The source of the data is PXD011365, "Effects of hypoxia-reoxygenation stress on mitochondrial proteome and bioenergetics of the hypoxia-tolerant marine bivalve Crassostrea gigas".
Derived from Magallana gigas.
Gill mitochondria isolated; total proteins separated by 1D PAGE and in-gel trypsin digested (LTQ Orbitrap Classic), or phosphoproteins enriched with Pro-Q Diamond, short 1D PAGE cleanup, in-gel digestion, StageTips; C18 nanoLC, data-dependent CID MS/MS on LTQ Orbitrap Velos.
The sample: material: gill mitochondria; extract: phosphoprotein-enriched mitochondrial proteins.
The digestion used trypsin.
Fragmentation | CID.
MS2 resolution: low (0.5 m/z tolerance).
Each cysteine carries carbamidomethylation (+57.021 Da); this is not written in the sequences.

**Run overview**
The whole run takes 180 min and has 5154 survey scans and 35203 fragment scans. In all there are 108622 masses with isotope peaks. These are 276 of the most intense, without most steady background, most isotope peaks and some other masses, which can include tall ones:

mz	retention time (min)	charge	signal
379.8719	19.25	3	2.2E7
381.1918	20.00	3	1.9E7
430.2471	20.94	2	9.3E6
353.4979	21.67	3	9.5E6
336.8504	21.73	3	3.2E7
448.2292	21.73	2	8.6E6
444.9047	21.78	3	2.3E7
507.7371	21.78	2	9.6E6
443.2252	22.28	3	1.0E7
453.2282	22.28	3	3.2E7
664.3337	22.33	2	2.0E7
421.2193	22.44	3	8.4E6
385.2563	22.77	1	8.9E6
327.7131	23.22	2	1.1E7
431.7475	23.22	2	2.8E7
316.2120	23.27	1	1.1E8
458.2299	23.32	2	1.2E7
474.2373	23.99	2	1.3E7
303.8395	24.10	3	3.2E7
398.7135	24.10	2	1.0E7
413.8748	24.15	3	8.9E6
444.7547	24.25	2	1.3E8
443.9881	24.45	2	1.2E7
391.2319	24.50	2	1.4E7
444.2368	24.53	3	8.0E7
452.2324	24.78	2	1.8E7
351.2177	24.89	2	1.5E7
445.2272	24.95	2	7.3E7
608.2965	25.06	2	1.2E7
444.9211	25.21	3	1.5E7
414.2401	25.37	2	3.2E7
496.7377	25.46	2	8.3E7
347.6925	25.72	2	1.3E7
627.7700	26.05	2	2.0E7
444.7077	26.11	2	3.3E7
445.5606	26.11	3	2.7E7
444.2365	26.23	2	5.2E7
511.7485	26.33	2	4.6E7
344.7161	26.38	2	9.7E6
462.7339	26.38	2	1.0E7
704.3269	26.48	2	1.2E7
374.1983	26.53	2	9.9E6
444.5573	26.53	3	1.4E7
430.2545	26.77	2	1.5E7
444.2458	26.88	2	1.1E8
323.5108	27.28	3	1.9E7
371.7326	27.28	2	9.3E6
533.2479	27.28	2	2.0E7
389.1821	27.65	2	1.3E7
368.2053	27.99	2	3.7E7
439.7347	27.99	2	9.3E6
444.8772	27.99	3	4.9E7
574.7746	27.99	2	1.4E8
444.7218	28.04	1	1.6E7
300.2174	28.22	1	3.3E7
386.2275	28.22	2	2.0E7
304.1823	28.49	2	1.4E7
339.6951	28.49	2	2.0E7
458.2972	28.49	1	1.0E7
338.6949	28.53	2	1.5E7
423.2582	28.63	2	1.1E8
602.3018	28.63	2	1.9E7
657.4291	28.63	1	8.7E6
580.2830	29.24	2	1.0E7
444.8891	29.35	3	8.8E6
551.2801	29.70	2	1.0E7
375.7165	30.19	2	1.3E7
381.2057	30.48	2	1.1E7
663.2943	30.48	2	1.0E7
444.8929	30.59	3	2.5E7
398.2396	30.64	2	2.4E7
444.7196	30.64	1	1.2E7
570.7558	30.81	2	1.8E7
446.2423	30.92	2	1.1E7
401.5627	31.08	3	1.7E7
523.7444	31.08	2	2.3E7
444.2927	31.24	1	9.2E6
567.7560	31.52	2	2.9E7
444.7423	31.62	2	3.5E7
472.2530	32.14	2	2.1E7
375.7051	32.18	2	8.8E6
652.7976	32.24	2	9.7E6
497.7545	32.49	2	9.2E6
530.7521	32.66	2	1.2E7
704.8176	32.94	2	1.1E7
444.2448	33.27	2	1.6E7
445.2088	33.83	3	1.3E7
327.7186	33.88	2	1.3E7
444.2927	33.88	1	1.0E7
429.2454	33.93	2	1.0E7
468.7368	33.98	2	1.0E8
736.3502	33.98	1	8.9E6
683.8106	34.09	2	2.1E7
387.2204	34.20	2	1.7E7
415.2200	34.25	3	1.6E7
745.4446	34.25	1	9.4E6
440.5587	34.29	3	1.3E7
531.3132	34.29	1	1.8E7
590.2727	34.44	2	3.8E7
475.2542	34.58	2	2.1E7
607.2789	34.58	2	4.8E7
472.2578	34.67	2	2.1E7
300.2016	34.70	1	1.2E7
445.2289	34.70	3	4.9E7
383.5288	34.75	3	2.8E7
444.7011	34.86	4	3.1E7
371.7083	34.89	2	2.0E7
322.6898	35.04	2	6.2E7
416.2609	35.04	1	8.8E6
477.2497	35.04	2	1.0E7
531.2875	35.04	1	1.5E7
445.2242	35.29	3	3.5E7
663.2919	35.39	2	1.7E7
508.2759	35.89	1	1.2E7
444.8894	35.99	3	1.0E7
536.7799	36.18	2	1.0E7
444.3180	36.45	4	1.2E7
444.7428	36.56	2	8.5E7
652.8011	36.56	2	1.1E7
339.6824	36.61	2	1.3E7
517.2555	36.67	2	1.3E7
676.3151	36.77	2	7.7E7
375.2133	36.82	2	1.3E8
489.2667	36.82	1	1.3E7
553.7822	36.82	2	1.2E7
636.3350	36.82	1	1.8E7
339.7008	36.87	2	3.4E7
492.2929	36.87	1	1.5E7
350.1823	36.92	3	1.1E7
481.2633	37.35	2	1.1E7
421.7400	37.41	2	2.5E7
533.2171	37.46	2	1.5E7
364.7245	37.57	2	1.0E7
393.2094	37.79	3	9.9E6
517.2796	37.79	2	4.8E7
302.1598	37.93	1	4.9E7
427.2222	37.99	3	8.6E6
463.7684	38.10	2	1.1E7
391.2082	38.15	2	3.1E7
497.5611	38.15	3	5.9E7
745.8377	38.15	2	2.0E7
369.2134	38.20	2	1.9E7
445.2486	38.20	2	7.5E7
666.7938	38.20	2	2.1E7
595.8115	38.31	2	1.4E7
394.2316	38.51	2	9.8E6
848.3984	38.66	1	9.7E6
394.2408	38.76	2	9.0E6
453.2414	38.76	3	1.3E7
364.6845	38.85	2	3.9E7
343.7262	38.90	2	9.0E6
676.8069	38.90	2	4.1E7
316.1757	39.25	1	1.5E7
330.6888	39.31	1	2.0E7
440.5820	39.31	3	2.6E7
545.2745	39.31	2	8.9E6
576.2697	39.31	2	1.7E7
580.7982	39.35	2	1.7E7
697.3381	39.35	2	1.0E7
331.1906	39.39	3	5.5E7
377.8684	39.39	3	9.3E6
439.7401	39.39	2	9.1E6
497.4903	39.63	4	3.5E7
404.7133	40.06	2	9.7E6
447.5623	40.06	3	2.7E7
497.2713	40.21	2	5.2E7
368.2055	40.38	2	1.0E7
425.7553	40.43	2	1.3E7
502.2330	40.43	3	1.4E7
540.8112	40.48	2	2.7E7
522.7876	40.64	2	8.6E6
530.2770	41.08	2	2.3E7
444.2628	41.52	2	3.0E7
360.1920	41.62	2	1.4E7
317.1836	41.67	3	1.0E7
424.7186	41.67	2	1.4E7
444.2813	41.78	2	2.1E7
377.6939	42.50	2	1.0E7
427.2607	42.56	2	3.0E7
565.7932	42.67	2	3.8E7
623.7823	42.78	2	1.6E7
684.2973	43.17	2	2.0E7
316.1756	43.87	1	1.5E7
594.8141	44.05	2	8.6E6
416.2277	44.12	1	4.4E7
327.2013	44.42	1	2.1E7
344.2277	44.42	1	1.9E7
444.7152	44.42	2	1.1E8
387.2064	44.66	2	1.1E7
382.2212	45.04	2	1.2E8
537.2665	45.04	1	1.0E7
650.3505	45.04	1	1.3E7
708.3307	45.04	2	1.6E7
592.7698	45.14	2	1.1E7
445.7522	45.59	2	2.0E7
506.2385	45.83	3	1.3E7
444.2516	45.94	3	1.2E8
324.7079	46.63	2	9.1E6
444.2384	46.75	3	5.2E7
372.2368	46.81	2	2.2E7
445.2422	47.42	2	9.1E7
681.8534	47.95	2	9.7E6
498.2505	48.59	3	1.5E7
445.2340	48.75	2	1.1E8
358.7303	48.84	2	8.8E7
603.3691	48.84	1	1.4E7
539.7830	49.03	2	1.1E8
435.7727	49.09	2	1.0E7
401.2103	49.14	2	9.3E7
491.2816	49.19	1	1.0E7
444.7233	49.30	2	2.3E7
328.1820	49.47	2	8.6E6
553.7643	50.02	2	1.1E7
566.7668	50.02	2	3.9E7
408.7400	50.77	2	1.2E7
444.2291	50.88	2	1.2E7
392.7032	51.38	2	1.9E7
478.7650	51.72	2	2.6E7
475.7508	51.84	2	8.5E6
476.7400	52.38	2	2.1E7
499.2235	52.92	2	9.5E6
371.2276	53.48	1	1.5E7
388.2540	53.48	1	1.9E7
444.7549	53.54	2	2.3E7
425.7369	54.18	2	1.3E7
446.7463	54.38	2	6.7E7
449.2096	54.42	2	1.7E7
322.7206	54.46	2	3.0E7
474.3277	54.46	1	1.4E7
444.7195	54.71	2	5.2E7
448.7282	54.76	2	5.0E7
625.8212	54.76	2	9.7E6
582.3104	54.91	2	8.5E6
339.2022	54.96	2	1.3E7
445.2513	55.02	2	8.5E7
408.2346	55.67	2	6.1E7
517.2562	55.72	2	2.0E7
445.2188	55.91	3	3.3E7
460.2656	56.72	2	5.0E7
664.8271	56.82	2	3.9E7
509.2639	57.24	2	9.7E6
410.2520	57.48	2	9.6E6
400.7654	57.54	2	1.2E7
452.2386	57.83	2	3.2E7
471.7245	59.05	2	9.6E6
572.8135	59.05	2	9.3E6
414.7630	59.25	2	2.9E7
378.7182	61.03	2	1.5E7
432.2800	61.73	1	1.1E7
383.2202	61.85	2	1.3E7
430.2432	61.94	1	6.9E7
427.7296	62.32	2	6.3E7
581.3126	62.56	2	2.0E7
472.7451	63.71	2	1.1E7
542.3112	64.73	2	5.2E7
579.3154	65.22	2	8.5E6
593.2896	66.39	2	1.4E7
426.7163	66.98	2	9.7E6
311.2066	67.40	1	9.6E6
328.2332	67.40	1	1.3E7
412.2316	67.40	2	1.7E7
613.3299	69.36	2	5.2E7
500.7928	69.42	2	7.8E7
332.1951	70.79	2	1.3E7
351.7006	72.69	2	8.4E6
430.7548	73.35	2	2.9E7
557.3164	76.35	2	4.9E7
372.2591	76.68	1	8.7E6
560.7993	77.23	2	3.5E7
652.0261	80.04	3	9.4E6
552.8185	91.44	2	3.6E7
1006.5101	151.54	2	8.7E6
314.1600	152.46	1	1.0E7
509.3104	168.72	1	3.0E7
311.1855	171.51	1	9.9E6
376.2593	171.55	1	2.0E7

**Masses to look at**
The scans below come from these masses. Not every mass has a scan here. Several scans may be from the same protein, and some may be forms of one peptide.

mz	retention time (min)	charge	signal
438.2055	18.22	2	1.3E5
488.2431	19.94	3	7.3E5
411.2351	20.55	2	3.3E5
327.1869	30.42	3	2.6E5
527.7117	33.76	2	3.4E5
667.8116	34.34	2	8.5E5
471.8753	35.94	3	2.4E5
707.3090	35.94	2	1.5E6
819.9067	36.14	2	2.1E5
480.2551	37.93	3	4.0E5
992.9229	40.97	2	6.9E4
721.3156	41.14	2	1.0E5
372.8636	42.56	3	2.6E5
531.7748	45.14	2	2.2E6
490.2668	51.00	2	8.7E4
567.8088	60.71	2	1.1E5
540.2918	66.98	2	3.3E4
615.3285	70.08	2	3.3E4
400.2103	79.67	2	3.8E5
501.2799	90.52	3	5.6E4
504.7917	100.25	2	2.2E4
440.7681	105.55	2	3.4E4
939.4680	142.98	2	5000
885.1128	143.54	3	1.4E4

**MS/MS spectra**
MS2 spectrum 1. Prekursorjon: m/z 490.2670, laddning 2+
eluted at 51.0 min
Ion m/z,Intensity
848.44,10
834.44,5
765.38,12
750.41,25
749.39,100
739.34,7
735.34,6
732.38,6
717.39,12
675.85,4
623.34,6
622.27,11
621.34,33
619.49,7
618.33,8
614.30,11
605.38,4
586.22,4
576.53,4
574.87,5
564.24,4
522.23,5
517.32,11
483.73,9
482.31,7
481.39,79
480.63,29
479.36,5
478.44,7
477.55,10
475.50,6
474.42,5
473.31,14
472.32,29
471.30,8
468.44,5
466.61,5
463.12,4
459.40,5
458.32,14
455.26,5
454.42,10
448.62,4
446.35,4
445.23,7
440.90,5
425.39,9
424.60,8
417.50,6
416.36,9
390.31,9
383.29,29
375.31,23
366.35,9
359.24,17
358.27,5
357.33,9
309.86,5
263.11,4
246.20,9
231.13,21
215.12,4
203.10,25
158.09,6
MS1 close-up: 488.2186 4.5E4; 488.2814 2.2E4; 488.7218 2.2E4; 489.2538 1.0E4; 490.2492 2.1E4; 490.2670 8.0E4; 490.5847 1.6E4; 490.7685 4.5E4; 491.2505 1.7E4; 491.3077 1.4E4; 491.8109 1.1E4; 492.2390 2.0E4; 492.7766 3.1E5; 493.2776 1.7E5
Leading candidate: MVQYTPLK [high, 99%]
Identified fragments: y3 357.33, y4 458.32, y5 621.34, y6 749.39, y6 2+ 375.31, y7 848.44, b2 231.13, b3 359.24, b4 522.23, y6-NH3 732.38, y6-H2O 2+ 366.35, a2 203.10, precursor-H2O 2+ 481.39, y4 iso1 459.40, y5 iso1 622.27, y6 iso1 750.41

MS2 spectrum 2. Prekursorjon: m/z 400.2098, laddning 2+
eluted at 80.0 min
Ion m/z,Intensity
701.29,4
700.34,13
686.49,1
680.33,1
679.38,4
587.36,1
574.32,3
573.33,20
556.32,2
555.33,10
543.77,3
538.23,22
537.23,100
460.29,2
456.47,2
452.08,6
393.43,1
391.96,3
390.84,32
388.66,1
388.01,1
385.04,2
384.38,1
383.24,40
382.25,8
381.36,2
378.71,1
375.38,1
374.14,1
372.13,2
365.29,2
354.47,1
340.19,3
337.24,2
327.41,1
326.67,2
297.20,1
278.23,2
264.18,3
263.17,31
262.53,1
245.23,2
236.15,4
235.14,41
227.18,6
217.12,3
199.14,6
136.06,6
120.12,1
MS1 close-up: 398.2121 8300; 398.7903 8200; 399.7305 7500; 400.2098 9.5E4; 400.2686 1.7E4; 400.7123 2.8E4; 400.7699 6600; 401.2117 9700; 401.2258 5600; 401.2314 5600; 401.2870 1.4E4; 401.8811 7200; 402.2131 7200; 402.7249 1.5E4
Leading candidate: unidentified

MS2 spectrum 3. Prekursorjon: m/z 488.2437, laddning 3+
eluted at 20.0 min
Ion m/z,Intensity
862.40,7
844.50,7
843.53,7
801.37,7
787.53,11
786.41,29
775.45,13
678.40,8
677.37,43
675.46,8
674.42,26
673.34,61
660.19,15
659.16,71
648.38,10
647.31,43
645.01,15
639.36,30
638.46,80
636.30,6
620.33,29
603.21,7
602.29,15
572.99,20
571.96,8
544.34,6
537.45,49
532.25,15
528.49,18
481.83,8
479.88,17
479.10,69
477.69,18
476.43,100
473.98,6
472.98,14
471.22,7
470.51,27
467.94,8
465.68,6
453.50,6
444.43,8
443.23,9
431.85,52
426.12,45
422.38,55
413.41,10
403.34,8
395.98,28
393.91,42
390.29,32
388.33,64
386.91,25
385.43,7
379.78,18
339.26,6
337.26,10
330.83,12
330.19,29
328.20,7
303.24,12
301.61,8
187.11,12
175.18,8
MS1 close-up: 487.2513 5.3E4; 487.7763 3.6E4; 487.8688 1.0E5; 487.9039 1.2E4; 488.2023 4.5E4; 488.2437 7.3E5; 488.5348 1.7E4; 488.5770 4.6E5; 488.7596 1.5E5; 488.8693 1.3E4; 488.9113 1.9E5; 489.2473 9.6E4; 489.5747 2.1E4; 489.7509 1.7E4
Leading candidate: KNAETELGETSQR [high, 99%]
Identified fragments: y1 175.18, y2 303.24, y3 390.29, y5 620.33, y6 677.37, y6 2+ 339.26, y7 2+ 395.98, b4 443.23, b5 544.34, b6 673.34, b6 2+ 337.26, b7 786.41, b7 2+ 393.91, b8 843.53, b8 2+ 422.38, b10 2+ 537.45, b12 2+ 645.01, y6-H2O 2+ 330.19, y7-H2O 2+ 386.91, b6-H2O 2+ 328.20, b8-H2O 2+ 413.41, b10-H2O 2+ 528.49, b11-H2O 2+ 571.96, b6 iso1 674.42, y6 iso1 678.40, b7 iso1 787.53

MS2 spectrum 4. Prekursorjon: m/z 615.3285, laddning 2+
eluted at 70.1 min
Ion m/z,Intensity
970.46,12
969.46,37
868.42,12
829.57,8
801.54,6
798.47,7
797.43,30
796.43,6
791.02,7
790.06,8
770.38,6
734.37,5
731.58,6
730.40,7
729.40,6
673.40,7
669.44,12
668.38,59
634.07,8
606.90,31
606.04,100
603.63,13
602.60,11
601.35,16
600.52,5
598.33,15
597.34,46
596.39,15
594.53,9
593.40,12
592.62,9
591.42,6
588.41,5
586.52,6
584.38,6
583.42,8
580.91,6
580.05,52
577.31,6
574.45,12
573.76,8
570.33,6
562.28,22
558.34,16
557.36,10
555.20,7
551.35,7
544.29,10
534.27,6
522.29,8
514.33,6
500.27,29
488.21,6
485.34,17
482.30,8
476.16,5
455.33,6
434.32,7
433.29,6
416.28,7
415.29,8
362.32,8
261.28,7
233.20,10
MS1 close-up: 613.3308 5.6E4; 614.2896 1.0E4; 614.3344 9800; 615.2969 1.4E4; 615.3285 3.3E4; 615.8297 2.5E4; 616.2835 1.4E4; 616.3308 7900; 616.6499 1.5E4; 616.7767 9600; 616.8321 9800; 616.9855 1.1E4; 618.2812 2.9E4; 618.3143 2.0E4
Leading candidate: FITAEGPPLER [high, 99%]
Identified fragments: y4 514.33, y6 668.38, y7 797.43, y8 868.42, y9 969.46, y9 2+ 485.34, b2 261.28, b3 362.32, b4 433.29, b5 562.28, b4-H2O 415.29, b5-H2O 544.29, b6-H2O 601.35, a2 233.20, a5 534.27, precursor-H2O 2+ 606.04, y6 iso1 669.44, y7 iso1 798.47, y9 iso1 970.46

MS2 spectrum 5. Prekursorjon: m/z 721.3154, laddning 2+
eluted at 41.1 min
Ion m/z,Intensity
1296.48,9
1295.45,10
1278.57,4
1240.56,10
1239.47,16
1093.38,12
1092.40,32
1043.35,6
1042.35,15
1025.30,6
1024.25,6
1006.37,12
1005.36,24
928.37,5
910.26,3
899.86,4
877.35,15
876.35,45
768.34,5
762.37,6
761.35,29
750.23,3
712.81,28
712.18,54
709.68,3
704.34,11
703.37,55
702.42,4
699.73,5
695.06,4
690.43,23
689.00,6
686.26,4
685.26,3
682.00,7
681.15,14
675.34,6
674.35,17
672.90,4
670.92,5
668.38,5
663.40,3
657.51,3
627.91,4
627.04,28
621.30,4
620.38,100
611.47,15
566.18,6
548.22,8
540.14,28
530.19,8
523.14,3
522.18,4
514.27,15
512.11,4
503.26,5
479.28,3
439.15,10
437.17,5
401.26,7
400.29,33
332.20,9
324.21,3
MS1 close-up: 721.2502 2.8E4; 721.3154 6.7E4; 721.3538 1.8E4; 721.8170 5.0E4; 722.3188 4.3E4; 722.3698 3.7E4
Leading candidate: TTFSEDSCNPGVK [high, 99%]
Identified fragments: y4 400.29, y5 514.27, y6 674.35, y7 761.35, y8 876.35, y8 2+ 439.15, y9 1005.36, y9 2+ 503.26, y10 1092.40, y11 1239.47, y11 2+ 620.38, y12 2+ 670.92, b4 437.17, b5 566.18, b6 681.15, b7 768.34, b8 928.37, b9 1042.35, b12 1295.45, y11-H2O 2+ 611.47, b3-H2O 332.20, b5-H2O 548.22, b7-H2O 750.23, b8-H2O 910.26, b9-H2O 1024.25, b9-NH3 1025.30, b12-NH3 1278.57, precursor-H2O 2+ 712.18, y4 iso1 401.26, y6 iso1 675.34, b6 iso1 682.00, y7 iso1 762.37, y8 iso1 877.35, y9 iso1 1006.37, b9 iso1 1043.35, y10 iso1 1093.38, y11 iso1 1240.56, b12 iso1 1296.48

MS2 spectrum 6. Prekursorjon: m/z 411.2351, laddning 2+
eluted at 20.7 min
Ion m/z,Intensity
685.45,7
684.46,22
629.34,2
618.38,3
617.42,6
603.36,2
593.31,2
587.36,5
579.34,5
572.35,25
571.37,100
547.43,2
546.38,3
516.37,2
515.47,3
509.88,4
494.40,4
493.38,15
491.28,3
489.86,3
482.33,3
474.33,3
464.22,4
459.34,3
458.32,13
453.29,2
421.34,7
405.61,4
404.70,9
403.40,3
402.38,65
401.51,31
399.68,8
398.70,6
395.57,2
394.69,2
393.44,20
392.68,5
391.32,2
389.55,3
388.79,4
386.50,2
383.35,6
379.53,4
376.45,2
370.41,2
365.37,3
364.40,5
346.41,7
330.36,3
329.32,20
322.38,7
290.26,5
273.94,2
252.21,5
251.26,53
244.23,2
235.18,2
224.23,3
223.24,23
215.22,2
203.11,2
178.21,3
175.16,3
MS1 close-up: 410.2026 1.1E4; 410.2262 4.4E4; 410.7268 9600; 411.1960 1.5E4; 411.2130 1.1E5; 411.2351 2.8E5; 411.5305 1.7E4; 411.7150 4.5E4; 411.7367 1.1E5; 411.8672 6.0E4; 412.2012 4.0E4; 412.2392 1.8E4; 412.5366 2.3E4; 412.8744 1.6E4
Leading candidate: HLLEPGR [high, 98%]
Identified fragments: y1 175.16, y3 329.32, y4 458.32, y5 571.37, y6 684.46, b2 251.26, b3 364.40, b4 493.38, y2-NH3 215.22, b3-H2O 346.41, a2 223.24, precursor-H2O 2+ 402.38, y4 iso1 459.34, b4 iso1 494.40, y5 iso1 572.35, y6 iso1 685.45

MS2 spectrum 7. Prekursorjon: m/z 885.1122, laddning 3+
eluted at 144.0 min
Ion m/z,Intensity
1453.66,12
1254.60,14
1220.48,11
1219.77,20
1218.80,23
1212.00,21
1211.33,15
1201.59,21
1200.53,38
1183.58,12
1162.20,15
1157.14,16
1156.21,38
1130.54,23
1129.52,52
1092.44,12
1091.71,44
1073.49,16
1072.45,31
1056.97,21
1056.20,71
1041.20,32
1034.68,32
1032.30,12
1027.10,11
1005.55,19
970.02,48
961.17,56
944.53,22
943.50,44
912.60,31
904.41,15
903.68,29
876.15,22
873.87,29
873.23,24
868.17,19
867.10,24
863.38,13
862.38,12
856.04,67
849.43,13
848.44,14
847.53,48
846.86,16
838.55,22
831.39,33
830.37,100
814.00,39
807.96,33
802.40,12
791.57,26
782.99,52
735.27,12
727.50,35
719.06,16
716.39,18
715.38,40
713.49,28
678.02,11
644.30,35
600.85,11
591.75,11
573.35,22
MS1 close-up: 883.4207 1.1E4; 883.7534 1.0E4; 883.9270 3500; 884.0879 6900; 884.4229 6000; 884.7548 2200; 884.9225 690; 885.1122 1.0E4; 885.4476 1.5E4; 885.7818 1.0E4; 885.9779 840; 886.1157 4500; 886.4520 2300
Leading candidate: LTQENFDLQHQVQELDAANAGLAK [high, 99%]
Identified fragments: y6 573.35, y7 644.30, y8 715.38, y9 830.37, y10 943.50, y11 1072.45, y12 1200.53, y12 2+ 600.85, y15 2+ 782.99, y18 2+ 961.17, y19 2+ 1034.68, y20 2+ 1091.71, y21 2+ 1156.21, y22 3+ 814.00, b11 2+ 678.02, b12 1453.66, b12 2+ 727.50, b13 2+ 791.57, b14 2+ 856.04, b15 2+ 912.60, b16 2+ 970.02, b17 2+ 1005.55, b18 2+ 1041.20, b21 2+ 1162.20, b22 2+ 1218.80, y12-NH3 1183.58, y12-H2O 2+ 591.75, y16 2+ or b14-H2O 2+ 846.86, y17 2+ or b15-H2O 2+ 903.68, y8 iso1 716.39, y9 iso1 831.39, y10 iso1 944.53, y11 iso1 1073.49, y12 iso1 1201.59

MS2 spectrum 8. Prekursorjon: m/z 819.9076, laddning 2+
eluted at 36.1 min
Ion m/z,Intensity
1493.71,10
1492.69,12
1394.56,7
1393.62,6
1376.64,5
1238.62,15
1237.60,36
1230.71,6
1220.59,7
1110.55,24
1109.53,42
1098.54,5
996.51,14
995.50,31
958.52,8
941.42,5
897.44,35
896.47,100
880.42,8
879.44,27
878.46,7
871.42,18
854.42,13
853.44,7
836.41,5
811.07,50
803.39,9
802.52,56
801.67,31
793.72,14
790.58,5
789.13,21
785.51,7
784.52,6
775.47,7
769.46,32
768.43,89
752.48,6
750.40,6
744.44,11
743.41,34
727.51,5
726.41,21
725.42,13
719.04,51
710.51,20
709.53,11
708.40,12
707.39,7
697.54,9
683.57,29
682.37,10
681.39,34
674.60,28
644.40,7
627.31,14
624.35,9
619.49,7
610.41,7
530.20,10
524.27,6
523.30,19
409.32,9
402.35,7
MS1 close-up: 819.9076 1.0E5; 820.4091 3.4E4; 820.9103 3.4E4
Leading candidate: TTAQQNVQSGTNYVK [high, 99%]
Identified fragments: y3 409.32, y4 523.30, y5 624.35, y6 681.39, y7 768.43, y8 896.47, y9 995.50, y10 1109.53, y11 1237.60, y11 2+ 619.49, y12 2+ 683.57, y13 2+ 719.04, b4 402.35, b5 530.20, b6 644.40, b7 743.41, b8 871.42, b9 958.52, b12 1230.71, b13 1393.62, b14 1492.69, y7-H2O 750.40, y8-H2O 878.46, y8-NH3 879.44, y11-NH3 1220.59, y11-H2O 2+ 610.41, b6-NH3 627.31, b7-H2O 725.42, b7-NH3 726.41, b8-H2O 853.44, b8-NH3 854.42, b9-NH3 941.42, b11-H2O 1098.54, b13-NH3 1376.64, precursor-H2O 2+ 811.07, y4 iso1 524.27, y6 iso1 682.37, b7-NH3 iso1 727.51, b7 iso1 744.44, y7 iso1 769.46, y8-NH3 iso1 880.42, y8 iso1 897.44, y9 iso1 996.51, y10 iso1 1110.55, y11 iso1 1238.62, b14 iso1 1493.71

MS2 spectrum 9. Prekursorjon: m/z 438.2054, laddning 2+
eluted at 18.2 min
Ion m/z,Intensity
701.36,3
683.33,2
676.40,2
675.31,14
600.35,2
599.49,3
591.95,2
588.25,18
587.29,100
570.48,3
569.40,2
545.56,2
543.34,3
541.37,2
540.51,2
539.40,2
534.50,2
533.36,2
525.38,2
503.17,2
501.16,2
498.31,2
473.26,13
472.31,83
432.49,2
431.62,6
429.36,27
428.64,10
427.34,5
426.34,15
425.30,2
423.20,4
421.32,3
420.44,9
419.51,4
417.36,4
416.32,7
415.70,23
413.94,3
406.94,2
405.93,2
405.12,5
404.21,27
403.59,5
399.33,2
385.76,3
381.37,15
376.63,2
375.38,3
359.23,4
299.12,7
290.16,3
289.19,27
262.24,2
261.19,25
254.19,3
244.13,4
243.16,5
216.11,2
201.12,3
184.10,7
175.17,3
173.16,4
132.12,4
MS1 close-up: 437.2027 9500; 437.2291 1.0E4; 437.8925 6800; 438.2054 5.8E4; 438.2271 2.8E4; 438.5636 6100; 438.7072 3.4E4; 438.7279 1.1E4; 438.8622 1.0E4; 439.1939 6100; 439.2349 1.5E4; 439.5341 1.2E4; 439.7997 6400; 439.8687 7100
Leading candidate: QCDPTVR [fairly high, 85%]
Identified fragments: y1 175.17, y3 375.38, y4 472.31, y5 587.29, b2 289.19, b3 404.21, b4 501.16, b6 701.36, y5-H2O 569.40, b6-H2O 683.33, a2 261.19, precursor-H2O 2+ 429.36, b3 iso1 405.12, y4 iso1 473.26, y5 iso1 588.25

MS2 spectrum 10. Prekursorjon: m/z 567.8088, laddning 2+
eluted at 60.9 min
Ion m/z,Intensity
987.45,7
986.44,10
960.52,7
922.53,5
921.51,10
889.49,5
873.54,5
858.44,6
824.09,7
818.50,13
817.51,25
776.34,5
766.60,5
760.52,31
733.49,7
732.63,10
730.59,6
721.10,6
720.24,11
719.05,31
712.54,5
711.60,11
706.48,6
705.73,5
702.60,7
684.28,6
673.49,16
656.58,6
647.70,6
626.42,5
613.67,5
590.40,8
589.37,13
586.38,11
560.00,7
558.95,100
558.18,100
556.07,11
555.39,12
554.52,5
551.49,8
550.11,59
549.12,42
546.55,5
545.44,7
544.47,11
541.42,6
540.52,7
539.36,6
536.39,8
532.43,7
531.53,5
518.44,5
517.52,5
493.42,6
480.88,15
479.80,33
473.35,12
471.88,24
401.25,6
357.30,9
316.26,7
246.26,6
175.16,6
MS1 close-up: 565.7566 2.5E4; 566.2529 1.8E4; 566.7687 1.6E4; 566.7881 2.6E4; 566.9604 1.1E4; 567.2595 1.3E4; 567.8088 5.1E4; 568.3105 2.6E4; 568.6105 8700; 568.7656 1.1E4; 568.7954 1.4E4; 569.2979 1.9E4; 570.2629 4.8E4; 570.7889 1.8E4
Leading candidate: SSSLSSLNIAR [high, 99%]
Identified fragments: y2 246.26, y4 473.35, y5 586.38, y6 673.49, y7 760.52, y8 873.54, b8 776.34, b9 889.49, y9-H2O 2+ 471.88, b4-H2O 357.30

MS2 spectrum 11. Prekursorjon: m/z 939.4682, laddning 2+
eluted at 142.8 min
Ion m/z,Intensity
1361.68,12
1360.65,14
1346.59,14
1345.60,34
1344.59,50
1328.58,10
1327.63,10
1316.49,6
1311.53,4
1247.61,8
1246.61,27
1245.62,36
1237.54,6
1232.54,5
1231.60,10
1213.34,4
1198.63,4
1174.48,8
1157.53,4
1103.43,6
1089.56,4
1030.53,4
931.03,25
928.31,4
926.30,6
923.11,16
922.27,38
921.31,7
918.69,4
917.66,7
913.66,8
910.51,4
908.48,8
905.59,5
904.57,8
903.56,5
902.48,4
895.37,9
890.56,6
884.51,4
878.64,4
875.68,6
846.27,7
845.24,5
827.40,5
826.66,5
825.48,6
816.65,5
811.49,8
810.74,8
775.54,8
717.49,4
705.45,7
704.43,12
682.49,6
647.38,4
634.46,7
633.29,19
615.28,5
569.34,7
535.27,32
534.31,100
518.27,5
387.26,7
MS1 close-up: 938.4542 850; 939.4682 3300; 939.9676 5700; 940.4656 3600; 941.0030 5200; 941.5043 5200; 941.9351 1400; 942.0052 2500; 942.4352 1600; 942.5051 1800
Leading candidate: no confident match

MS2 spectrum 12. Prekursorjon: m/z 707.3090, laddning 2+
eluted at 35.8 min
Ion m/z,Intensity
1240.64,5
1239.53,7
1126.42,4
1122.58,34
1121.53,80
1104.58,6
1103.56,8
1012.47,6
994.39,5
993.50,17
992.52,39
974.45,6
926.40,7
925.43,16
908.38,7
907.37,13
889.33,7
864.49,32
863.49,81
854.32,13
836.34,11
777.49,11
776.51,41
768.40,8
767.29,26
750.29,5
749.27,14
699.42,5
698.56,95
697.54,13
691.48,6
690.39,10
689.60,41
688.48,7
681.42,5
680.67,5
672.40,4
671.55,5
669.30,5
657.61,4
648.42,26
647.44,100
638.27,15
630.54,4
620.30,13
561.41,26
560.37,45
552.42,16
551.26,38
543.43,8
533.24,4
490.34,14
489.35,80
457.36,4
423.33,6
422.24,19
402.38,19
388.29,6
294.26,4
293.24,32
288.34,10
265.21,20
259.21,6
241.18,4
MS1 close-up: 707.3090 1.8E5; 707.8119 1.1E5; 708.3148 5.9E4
Leading candidate: YEEESESASNLR [high, 99%]
Identified fragments: y2 288.34, y3 402.38, y4 489.35, y5 560.37, y6 647.44, y7 776.51, y8 863.49, y9 992.52, y10 1121.53, b2 293.24, b3 422.24, b4 551.26, b5 638.27, b6 767.29, b7 854.32, b8 925.43, b9 1012.47, b10 1126.42, b11 1239.53, y5-NH3 543.43, y9-H2O 974.45, y10-H2O 1103.56, b4-H2O 533.24, b5-H2O 620.30, b6-H2O 749.27, b7-H2O 836.34, b8-H2O 907.37, a2 265.21, precursor-H2O 2+ 698.56, b3 iso1 423.33, y4 iso1 490.34, b4 iso1 552.42, y6 iso1 648.42, b6-H2O iso1 750.29, b6 iso1 768.40, y7 iso1 777.49, y8 iso1 864.49, b8-H2O iso1 908.38, b8 iso1 926.40, y9 iso1 993.50, y10 iso1 1122.58, b11 iso1 1240.64

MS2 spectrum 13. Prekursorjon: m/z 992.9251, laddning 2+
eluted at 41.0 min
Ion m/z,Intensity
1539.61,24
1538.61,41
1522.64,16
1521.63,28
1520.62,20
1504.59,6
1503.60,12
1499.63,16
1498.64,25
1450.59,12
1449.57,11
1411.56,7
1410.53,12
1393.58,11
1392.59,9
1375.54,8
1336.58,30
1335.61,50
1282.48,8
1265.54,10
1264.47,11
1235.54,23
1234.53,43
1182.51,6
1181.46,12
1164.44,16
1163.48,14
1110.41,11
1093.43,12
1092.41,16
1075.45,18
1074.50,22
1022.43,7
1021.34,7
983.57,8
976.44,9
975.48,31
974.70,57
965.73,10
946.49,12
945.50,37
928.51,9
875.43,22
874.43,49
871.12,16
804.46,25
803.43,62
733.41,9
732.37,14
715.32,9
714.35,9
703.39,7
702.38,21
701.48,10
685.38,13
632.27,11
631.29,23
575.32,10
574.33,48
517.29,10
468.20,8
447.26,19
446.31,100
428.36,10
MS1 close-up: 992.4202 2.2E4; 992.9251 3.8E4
Leading candidate: no confident match

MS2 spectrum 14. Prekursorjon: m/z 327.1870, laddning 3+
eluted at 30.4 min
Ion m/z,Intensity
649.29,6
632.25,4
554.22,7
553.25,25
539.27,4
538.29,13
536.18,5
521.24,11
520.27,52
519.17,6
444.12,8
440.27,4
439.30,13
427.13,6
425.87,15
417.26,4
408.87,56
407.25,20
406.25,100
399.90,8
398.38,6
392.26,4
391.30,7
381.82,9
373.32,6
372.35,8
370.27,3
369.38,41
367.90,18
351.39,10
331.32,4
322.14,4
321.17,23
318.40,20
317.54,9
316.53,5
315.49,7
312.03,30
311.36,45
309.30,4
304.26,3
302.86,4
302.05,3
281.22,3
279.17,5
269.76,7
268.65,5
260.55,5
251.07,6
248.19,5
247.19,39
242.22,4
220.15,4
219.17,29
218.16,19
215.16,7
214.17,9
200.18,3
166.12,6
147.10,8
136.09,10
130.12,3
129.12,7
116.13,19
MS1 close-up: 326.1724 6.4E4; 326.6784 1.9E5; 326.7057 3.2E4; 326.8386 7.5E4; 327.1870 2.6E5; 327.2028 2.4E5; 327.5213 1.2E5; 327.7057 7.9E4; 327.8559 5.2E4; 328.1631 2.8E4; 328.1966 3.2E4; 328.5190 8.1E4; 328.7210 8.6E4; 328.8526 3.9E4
Leading candidate: YDKELLAK [high, 99%]
Identified fragments: y1 147.10, y2 218.16, y3 331.32, y6 2+ 351.39, y7 2+ 408.87, b2 279.17, b4 536.18, b5 649.29, b6 2+ 381.82, a2 251.07, precursor-H2O 3+ 321.17, Y immonium 136.09

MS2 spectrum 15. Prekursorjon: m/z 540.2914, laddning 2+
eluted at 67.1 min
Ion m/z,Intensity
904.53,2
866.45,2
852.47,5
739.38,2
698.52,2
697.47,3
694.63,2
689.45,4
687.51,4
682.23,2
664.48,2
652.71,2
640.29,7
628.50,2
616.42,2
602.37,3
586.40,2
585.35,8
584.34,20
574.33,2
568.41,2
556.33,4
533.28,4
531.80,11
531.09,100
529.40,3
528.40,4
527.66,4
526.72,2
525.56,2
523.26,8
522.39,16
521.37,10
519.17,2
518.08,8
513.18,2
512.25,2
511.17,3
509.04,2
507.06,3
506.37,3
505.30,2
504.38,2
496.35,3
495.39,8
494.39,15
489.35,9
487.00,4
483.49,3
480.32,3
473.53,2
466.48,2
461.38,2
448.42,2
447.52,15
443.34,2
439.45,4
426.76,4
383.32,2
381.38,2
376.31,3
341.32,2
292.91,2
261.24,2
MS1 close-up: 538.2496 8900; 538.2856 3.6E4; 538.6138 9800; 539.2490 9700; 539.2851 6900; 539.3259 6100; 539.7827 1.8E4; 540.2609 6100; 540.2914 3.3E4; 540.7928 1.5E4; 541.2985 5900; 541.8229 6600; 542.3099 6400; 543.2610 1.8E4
Leading candidate: QVYSILDNK [medium, 80%]
Identified fragments: y3 376.31, y4 489.35, y5 602.37, y6 689.45, y7 852.47, y5-H2O 584.34, b5-NH3 574.33, b6-NH3 687.51, precursor-H2O 2+ 531.09

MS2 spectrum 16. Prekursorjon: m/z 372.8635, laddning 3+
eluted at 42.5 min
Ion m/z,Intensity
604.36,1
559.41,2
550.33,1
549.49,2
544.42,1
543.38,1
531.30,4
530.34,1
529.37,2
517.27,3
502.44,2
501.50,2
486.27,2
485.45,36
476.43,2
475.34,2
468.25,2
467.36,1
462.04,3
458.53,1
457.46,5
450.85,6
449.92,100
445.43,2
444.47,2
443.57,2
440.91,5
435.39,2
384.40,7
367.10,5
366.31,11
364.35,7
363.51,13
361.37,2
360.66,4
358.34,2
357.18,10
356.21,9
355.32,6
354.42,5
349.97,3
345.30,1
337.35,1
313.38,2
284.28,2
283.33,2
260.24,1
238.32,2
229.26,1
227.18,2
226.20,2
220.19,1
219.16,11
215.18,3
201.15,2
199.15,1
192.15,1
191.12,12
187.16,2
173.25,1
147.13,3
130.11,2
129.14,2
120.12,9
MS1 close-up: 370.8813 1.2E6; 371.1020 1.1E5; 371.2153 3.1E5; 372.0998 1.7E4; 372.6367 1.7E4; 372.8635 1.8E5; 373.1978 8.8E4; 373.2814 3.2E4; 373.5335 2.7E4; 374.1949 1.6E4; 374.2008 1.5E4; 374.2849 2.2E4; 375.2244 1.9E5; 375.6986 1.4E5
Leading candidate: FAMYETVKK [high, 99%]
Identified fragments: y1 147.13, y4 475.34, y6 2+ 384.40, y7 2+ 449.92, y8 2+ 485.45, b2 219.16, y3-H2O 356.21, y3-NH3 357.18, b2-H2O 201.15, b6-H2O 2+ 363.51, a2 191.12, F immonium 120.12, y3-NH3 iso1 358.34

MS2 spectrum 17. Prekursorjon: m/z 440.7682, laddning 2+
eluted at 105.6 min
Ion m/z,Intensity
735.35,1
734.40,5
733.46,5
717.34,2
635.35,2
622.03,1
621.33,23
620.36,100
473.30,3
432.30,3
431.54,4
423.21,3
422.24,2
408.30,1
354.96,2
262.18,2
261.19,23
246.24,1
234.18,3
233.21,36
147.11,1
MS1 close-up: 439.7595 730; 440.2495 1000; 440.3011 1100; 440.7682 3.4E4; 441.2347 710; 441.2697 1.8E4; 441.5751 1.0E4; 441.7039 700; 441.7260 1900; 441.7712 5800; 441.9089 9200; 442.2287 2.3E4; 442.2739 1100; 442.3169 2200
Leading candidate: FLFNIVK [high, 99%]
Identified fragments: y1 147.11, y4 473.30, y5 620.36, y6 733.46, b2 261.19, b5 635.35, b6 734.40, a2 233.21, y5 iso1 621.33, b6 iso1 735.35

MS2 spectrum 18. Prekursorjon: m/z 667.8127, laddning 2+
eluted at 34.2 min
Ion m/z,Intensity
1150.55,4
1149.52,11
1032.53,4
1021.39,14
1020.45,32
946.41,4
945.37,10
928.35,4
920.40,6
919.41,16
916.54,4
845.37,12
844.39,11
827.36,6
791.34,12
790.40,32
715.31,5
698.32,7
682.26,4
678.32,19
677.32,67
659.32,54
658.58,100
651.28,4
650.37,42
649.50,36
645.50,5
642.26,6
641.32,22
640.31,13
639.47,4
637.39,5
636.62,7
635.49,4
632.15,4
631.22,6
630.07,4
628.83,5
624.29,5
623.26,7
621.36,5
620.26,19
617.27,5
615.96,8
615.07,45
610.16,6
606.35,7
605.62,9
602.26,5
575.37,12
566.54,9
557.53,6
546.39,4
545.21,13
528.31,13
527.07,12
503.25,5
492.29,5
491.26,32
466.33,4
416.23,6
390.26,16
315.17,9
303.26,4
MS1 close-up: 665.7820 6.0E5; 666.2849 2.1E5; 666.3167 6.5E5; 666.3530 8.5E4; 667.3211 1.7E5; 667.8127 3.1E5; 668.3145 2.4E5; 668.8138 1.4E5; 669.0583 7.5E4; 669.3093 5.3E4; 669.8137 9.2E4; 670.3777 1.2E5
Compared with scan 3, the neutral mass is about 128.10 Da lighter. Shared peaks include that scan's y2, y3, y5 and y6. Moved by the same mass: scan 3's b4 to 315.17 (b3 here), b5 to 416.23 (b4 here), b6 to 545.21 (b5 here), b8 to 715.31 (b7 here).
Leading candidate: NAETELGETSQR [high, 99%]
Identified fragments: y2 303.26, y3 390.26, y4 491.26, y5 620.26, y6 677.32, y7 790.40, y8 919.41, y9 1020.45, y10 1149.52, y10 2+ 575.37, b3 315.17, b4 416.23, b5 545.21, b7 715.31, b8 844.39, b9 945.37, b10 1032.53, y5-H2O 602.26, b5-H2O 527.07, b5-NH3 528.31, b6-H2O 640.31, b6-NH3 641.32, b7-NH3 698.32, b8-NH3 827.36, b9-NH3 928.35, precursor-H2O 2+ 658.58, y4 iso1 492.29, b5 iso1 546.39, y5 iso1 621.36, b6-NH3 iso1 642.26, y6 iso1 678.32, y7 iso1 791.34, y8 iso1 920.40, b9 iso1 946.41, y9 iso1 1021.39, y10 iso1 1150.55

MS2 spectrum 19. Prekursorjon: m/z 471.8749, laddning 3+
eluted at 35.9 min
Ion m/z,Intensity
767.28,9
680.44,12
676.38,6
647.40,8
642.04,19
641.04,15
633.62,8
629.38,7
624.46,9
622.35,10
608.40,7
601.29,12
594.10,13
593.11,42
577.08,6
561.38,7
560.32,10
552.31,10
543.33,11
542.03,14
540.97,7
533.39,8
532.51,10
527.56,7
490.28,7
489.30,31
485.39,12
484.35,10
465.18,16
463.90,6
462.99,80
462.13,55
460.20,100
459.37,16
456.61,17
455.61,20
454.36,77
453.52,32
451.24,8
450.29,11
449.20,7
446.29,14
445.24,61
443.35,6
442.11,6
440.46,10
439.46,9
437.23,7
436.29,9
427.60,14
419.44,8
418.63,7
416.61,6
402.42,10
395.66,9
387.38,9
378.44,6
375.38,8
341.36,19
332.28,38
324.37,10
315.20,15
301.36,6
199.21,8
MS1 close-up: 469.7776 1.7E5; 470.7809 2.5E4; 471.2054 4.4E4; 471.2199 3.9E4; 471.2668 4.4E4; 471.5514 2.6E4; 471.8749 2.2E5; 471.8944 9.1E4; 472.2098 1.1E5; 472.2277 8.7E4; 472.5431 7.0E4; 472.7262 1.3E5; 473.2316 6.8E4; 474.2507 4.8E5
The same neutral mass as scan 12, in a different charge state and at about the same time. Recurring here: that scan's b6, y3, y4, y5 and y6.
Leading candidate: YEEESESASNLR [fairly high, 90%]
Identified fragments: y3 402.42, y4 489.30, y5 560.32, y6 647.40, y6 2+ 324.37, b6 767.28, b7 2+ 427.60, b8 2+ 462.99, y5-NH3 543.33, y6-H2O 629.38, b7-H2O 2+ 418.63, b8-H2O 2+ 454.36, y4 iso1 490.28

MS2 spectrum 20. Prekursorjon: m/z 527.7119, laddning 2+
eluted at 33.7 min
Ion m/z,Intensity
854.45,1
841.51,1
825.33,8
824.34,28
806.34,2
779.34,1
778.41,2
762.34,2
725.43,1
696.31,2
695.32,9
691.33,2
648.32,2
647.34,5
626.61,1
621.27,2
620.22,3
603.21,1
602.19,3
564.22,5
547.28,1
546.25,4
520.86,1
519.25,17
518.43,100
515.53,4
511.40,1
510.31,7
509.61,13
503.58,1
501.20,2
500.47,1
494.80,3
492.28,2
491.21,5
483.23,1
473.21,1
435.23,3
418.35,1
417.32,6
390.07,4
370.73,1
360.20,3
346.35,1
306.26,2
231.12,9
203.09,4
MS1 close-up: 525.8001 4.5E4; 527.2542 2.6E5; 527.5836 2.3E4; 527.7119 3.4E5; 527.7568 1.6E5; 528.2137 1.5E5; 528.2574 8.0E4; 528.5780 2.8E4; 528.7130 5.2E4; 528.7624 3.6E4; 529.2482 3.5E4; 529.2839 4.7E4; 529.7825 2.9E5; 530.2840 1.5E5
Leading candidate: TEEMEEMR [high, 99%]
Identified fragments: y3 435.23, y4 564.22, y5 695.32, y6 824.34, b2 231.12, b3 360.20, b4 491.21, b5 620.22, y3-H2O 417.32, y4-H2O 546.25, b5-H2O 602.19, a2 203.09, precursor-H2O 2+ 518.43, y3-H2O iso1 418.35, b4 iso1 492.28, b5-H2O iso1 603.21, y5 iso1 696.31, y6 iso1 825.33

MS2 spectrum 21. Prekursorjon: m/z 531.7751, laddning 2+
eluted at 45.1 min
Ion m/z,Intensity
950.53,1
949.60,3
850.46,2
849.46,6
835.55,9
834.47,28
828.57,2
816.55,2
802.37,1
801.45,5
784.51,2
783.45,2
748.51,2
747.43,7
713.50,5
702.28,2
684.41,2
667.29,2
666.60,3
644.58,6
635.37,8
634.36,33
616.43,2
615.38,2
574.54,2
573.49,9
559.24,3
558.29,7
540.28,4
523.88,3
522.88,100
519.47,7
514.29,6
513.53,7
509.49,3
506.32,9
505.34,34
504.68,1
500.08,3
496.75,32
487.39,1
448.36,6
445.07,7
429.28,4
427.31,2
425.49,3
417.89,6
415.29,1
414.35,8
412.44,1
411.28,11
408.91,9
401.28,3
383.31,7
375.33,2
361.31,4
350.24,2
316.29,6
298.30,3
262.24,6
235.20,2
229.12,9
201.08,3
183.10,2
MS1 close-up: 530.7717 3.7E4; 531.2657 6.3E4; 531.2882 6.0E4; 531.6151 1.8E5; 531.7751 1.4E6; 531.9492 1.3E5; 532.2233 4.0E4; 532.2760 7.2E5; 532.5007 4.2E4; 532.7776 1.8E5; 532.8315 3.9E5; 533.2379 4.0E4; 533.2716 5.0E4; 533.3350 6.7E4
Leading candidate: IDSLEGSVSR [high, 99%]
Identified fragments: y2 262.24, y3 361.31, y4 448.36, y5 505.34, y6 634.36, y7 747.43, y8 834.47, y8 2+ 417.89, y9 949.60, b2 229.12, b3 316.29, b4 429.28, b5 558.29, b6 615.38, b7 702.28, b8 801.45, y6-H2O 616.43, y8-H2O 2+ 408.91, b3-H2O 298.30, b4-H2O 411.28, b5-H2O 540.28, b8-H2O 783.45, a2 201.08, a4 401.28, precursor-H2O 2+ 522.88, b4-H2O iso1 412.44, y5 iso1 506.32, b5 iso1 559.24, y6 iso1 635.37, y7 iso1 748.51, b8 iso1 802.37, y8 iso1 835.55, y9 iso1 950.53

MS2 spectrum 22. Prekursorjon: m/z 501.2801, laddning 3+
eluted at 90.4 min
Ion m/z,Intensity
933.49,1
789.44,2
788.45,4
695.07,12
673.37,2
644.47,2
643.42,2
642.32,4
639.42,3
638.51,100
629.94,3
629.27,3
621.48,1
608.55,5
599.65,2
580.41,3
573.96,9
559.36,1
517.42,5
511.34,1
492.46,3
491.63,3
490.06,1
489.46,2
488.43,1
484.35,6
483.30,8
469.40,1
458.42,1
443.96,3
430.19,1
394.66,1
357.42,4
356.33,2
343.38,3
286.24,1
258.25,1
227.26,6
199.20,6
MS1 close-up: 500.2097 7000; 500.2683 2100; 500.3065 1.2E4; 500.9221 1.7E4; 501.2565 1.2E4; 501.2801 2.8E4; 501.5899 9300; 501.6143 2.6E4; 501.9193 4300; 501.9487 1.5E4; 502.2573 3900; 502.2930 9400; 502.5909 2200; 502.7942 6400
Leading candidate: LLEIFNKGEDPVK [high, 99%]
Identified fragments: y3 343.38, y6 644.47, y8 2+ 443.96, y9 2+ 517.42, y10 2+ 573.96, y11 2+ 638.51, y12 2+ 695.07, b2 227.26, b10 2+ 580.41, a2 199.20

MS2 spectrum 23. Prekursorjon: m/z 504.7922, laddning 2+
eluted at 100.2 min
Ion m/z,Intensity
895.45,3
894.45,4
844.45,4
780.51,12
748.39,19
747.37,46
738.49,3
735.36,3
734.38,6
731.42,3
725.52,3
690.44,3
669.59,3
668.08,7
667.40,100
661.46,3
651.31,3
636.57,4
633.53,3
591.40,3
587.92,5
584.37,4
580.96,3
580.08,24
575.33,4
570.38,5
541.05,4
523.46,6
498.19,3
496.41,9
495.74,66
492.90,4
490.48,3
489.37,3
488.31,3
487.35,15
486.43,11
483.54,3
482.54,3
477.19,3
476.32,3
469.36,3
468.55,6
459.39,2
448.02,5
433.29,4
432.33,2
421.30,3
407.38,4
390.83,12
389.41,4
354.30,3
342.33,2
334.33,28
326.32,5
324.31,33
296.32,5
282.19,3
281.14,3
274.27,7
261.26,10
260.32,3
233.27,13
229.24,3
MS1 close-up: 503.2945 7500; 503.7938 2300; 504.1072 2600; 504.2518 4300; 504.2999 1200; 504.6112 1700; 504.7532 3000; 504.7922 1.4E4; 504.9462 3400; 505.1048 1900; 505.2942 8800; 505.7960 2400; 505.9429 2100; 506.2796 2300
Leading candidate: EVLPYFIK [fairly high, 85%]
Identified fragments: y2 260.32, y3 407.38, y4 570.38, y5 667.40, y5 2+ 334.33, y6 780.51, y6 2+ 390.83, b2 229.24, b3 342.33, b3-H2O 324.31, b4-H2O 421.30, b5-H2O 584.37, b6-H2O 731.42, b7-H2O 844.45, precursor-H2O 2+ 495.74

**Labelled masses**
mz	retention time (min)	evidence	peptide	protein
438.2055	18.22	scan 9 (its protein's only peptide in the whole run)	QCDPTVR	Uncharacterized protein (K1QHC4) (rests on one peptide)
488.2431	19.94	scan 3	KNAETELGETSQR	Paramyosin (K1QTC1)
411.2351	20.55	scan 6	HLLEPGR	NCK-interacting protein with SH3 domain (K1QU17)
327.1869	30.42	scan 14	YDKELLAK	Paramyosin (K1QTC1)
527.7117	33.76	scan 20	TEEMEEMR	Paramyosin (K1QTC1)
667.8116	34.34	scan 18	NAETELGETSQR	Paramyosin (K1QTC1)
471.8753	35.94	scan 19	YEEESESASNLR	Paramyosin (K1QTC1)
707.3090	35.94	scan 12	YEEESESASNLR	Paramyosin (K1QTC1)
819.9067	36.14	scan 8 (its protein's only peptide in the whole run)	TTAQQNVQSGTNYVK	Uncharacterized protein (A0A8W8KC47) (rests on one peptide)
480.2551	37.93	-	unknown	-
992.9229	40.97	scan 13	unknown	-
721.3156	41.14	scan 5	TTFSEDSCNPGVK	Uncharacterized protein (A0A8W8MZH5)
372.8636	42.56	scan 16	FAMYETVKK	Mitochondrial dicarboxylate carrier (K1R222)
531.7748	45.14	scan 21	IDSLEGSVSR	Paramyosin (K1QTC1)
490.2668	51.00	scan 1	MVQYTPLK	Transporter (A0A8W8KEG0)
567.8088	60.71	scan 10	SSSLSSLNIAR	TIR domain-containing protein (A0A8W8JY81)
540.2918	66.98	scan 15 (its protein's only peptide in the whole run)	QVYSILDNK (uncertain)	GDAP2-like protein (K1RIQ4), if the peptide is right (rests on one peptide)
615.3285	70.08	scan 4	FITAEGPPLER	Transporter (A0A8W8KEG0)
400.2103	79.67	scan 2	unknown	-
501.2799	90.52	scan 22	LLEIFNKGEDPVK	NCK-interacting protein with SH3 domain (K1QU17)
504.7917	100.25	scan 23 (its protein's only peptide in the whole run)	EVLPYFIK	Glucose-methanol-choline oxidoreductase N-terminal domain-containing protein (A0A8W8J221) (rests on one peptide)
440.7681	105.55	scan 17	FLFNIVK	Uncharacterized protein (A0A8W8MZH5)
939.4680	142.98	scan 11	unknown	-
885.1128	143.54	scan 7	LTQENFDLQHQVQELDAANAGLAK	Paramyosin (K1QTC1)

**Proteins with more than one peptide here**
- Scans 1 and 4: 2 peptides of Transporter (A0A8W8KEG0, Magallana gigas). These scans cover residues 562-569 and 603-613 of its 652 residues.
- Scans 3, 7, 12, 14, 18, 19, 20 and 21: 7 peptides of Paramyosin (CGI_10001653, K1QTC1, Magallana gigas). These scans cover residues 228-237, 259-282, 326-337, 354-369 and 680-692 of its 851 residues.
- Scans 5 and 17: 2 peptides of Uncharacterized protein (A0A8W8MZH5, Magallana gigas). These scans cover residues 111-117 and 227-239 of its 554 residues.
- Scans 6 and 22: 2 peptides of NCK-interacting protein with SH3 domain (CGI_10018668, K1QU17, Magallana gigas). These scans cover residues 264-270 and 617-629 of its 743 residues.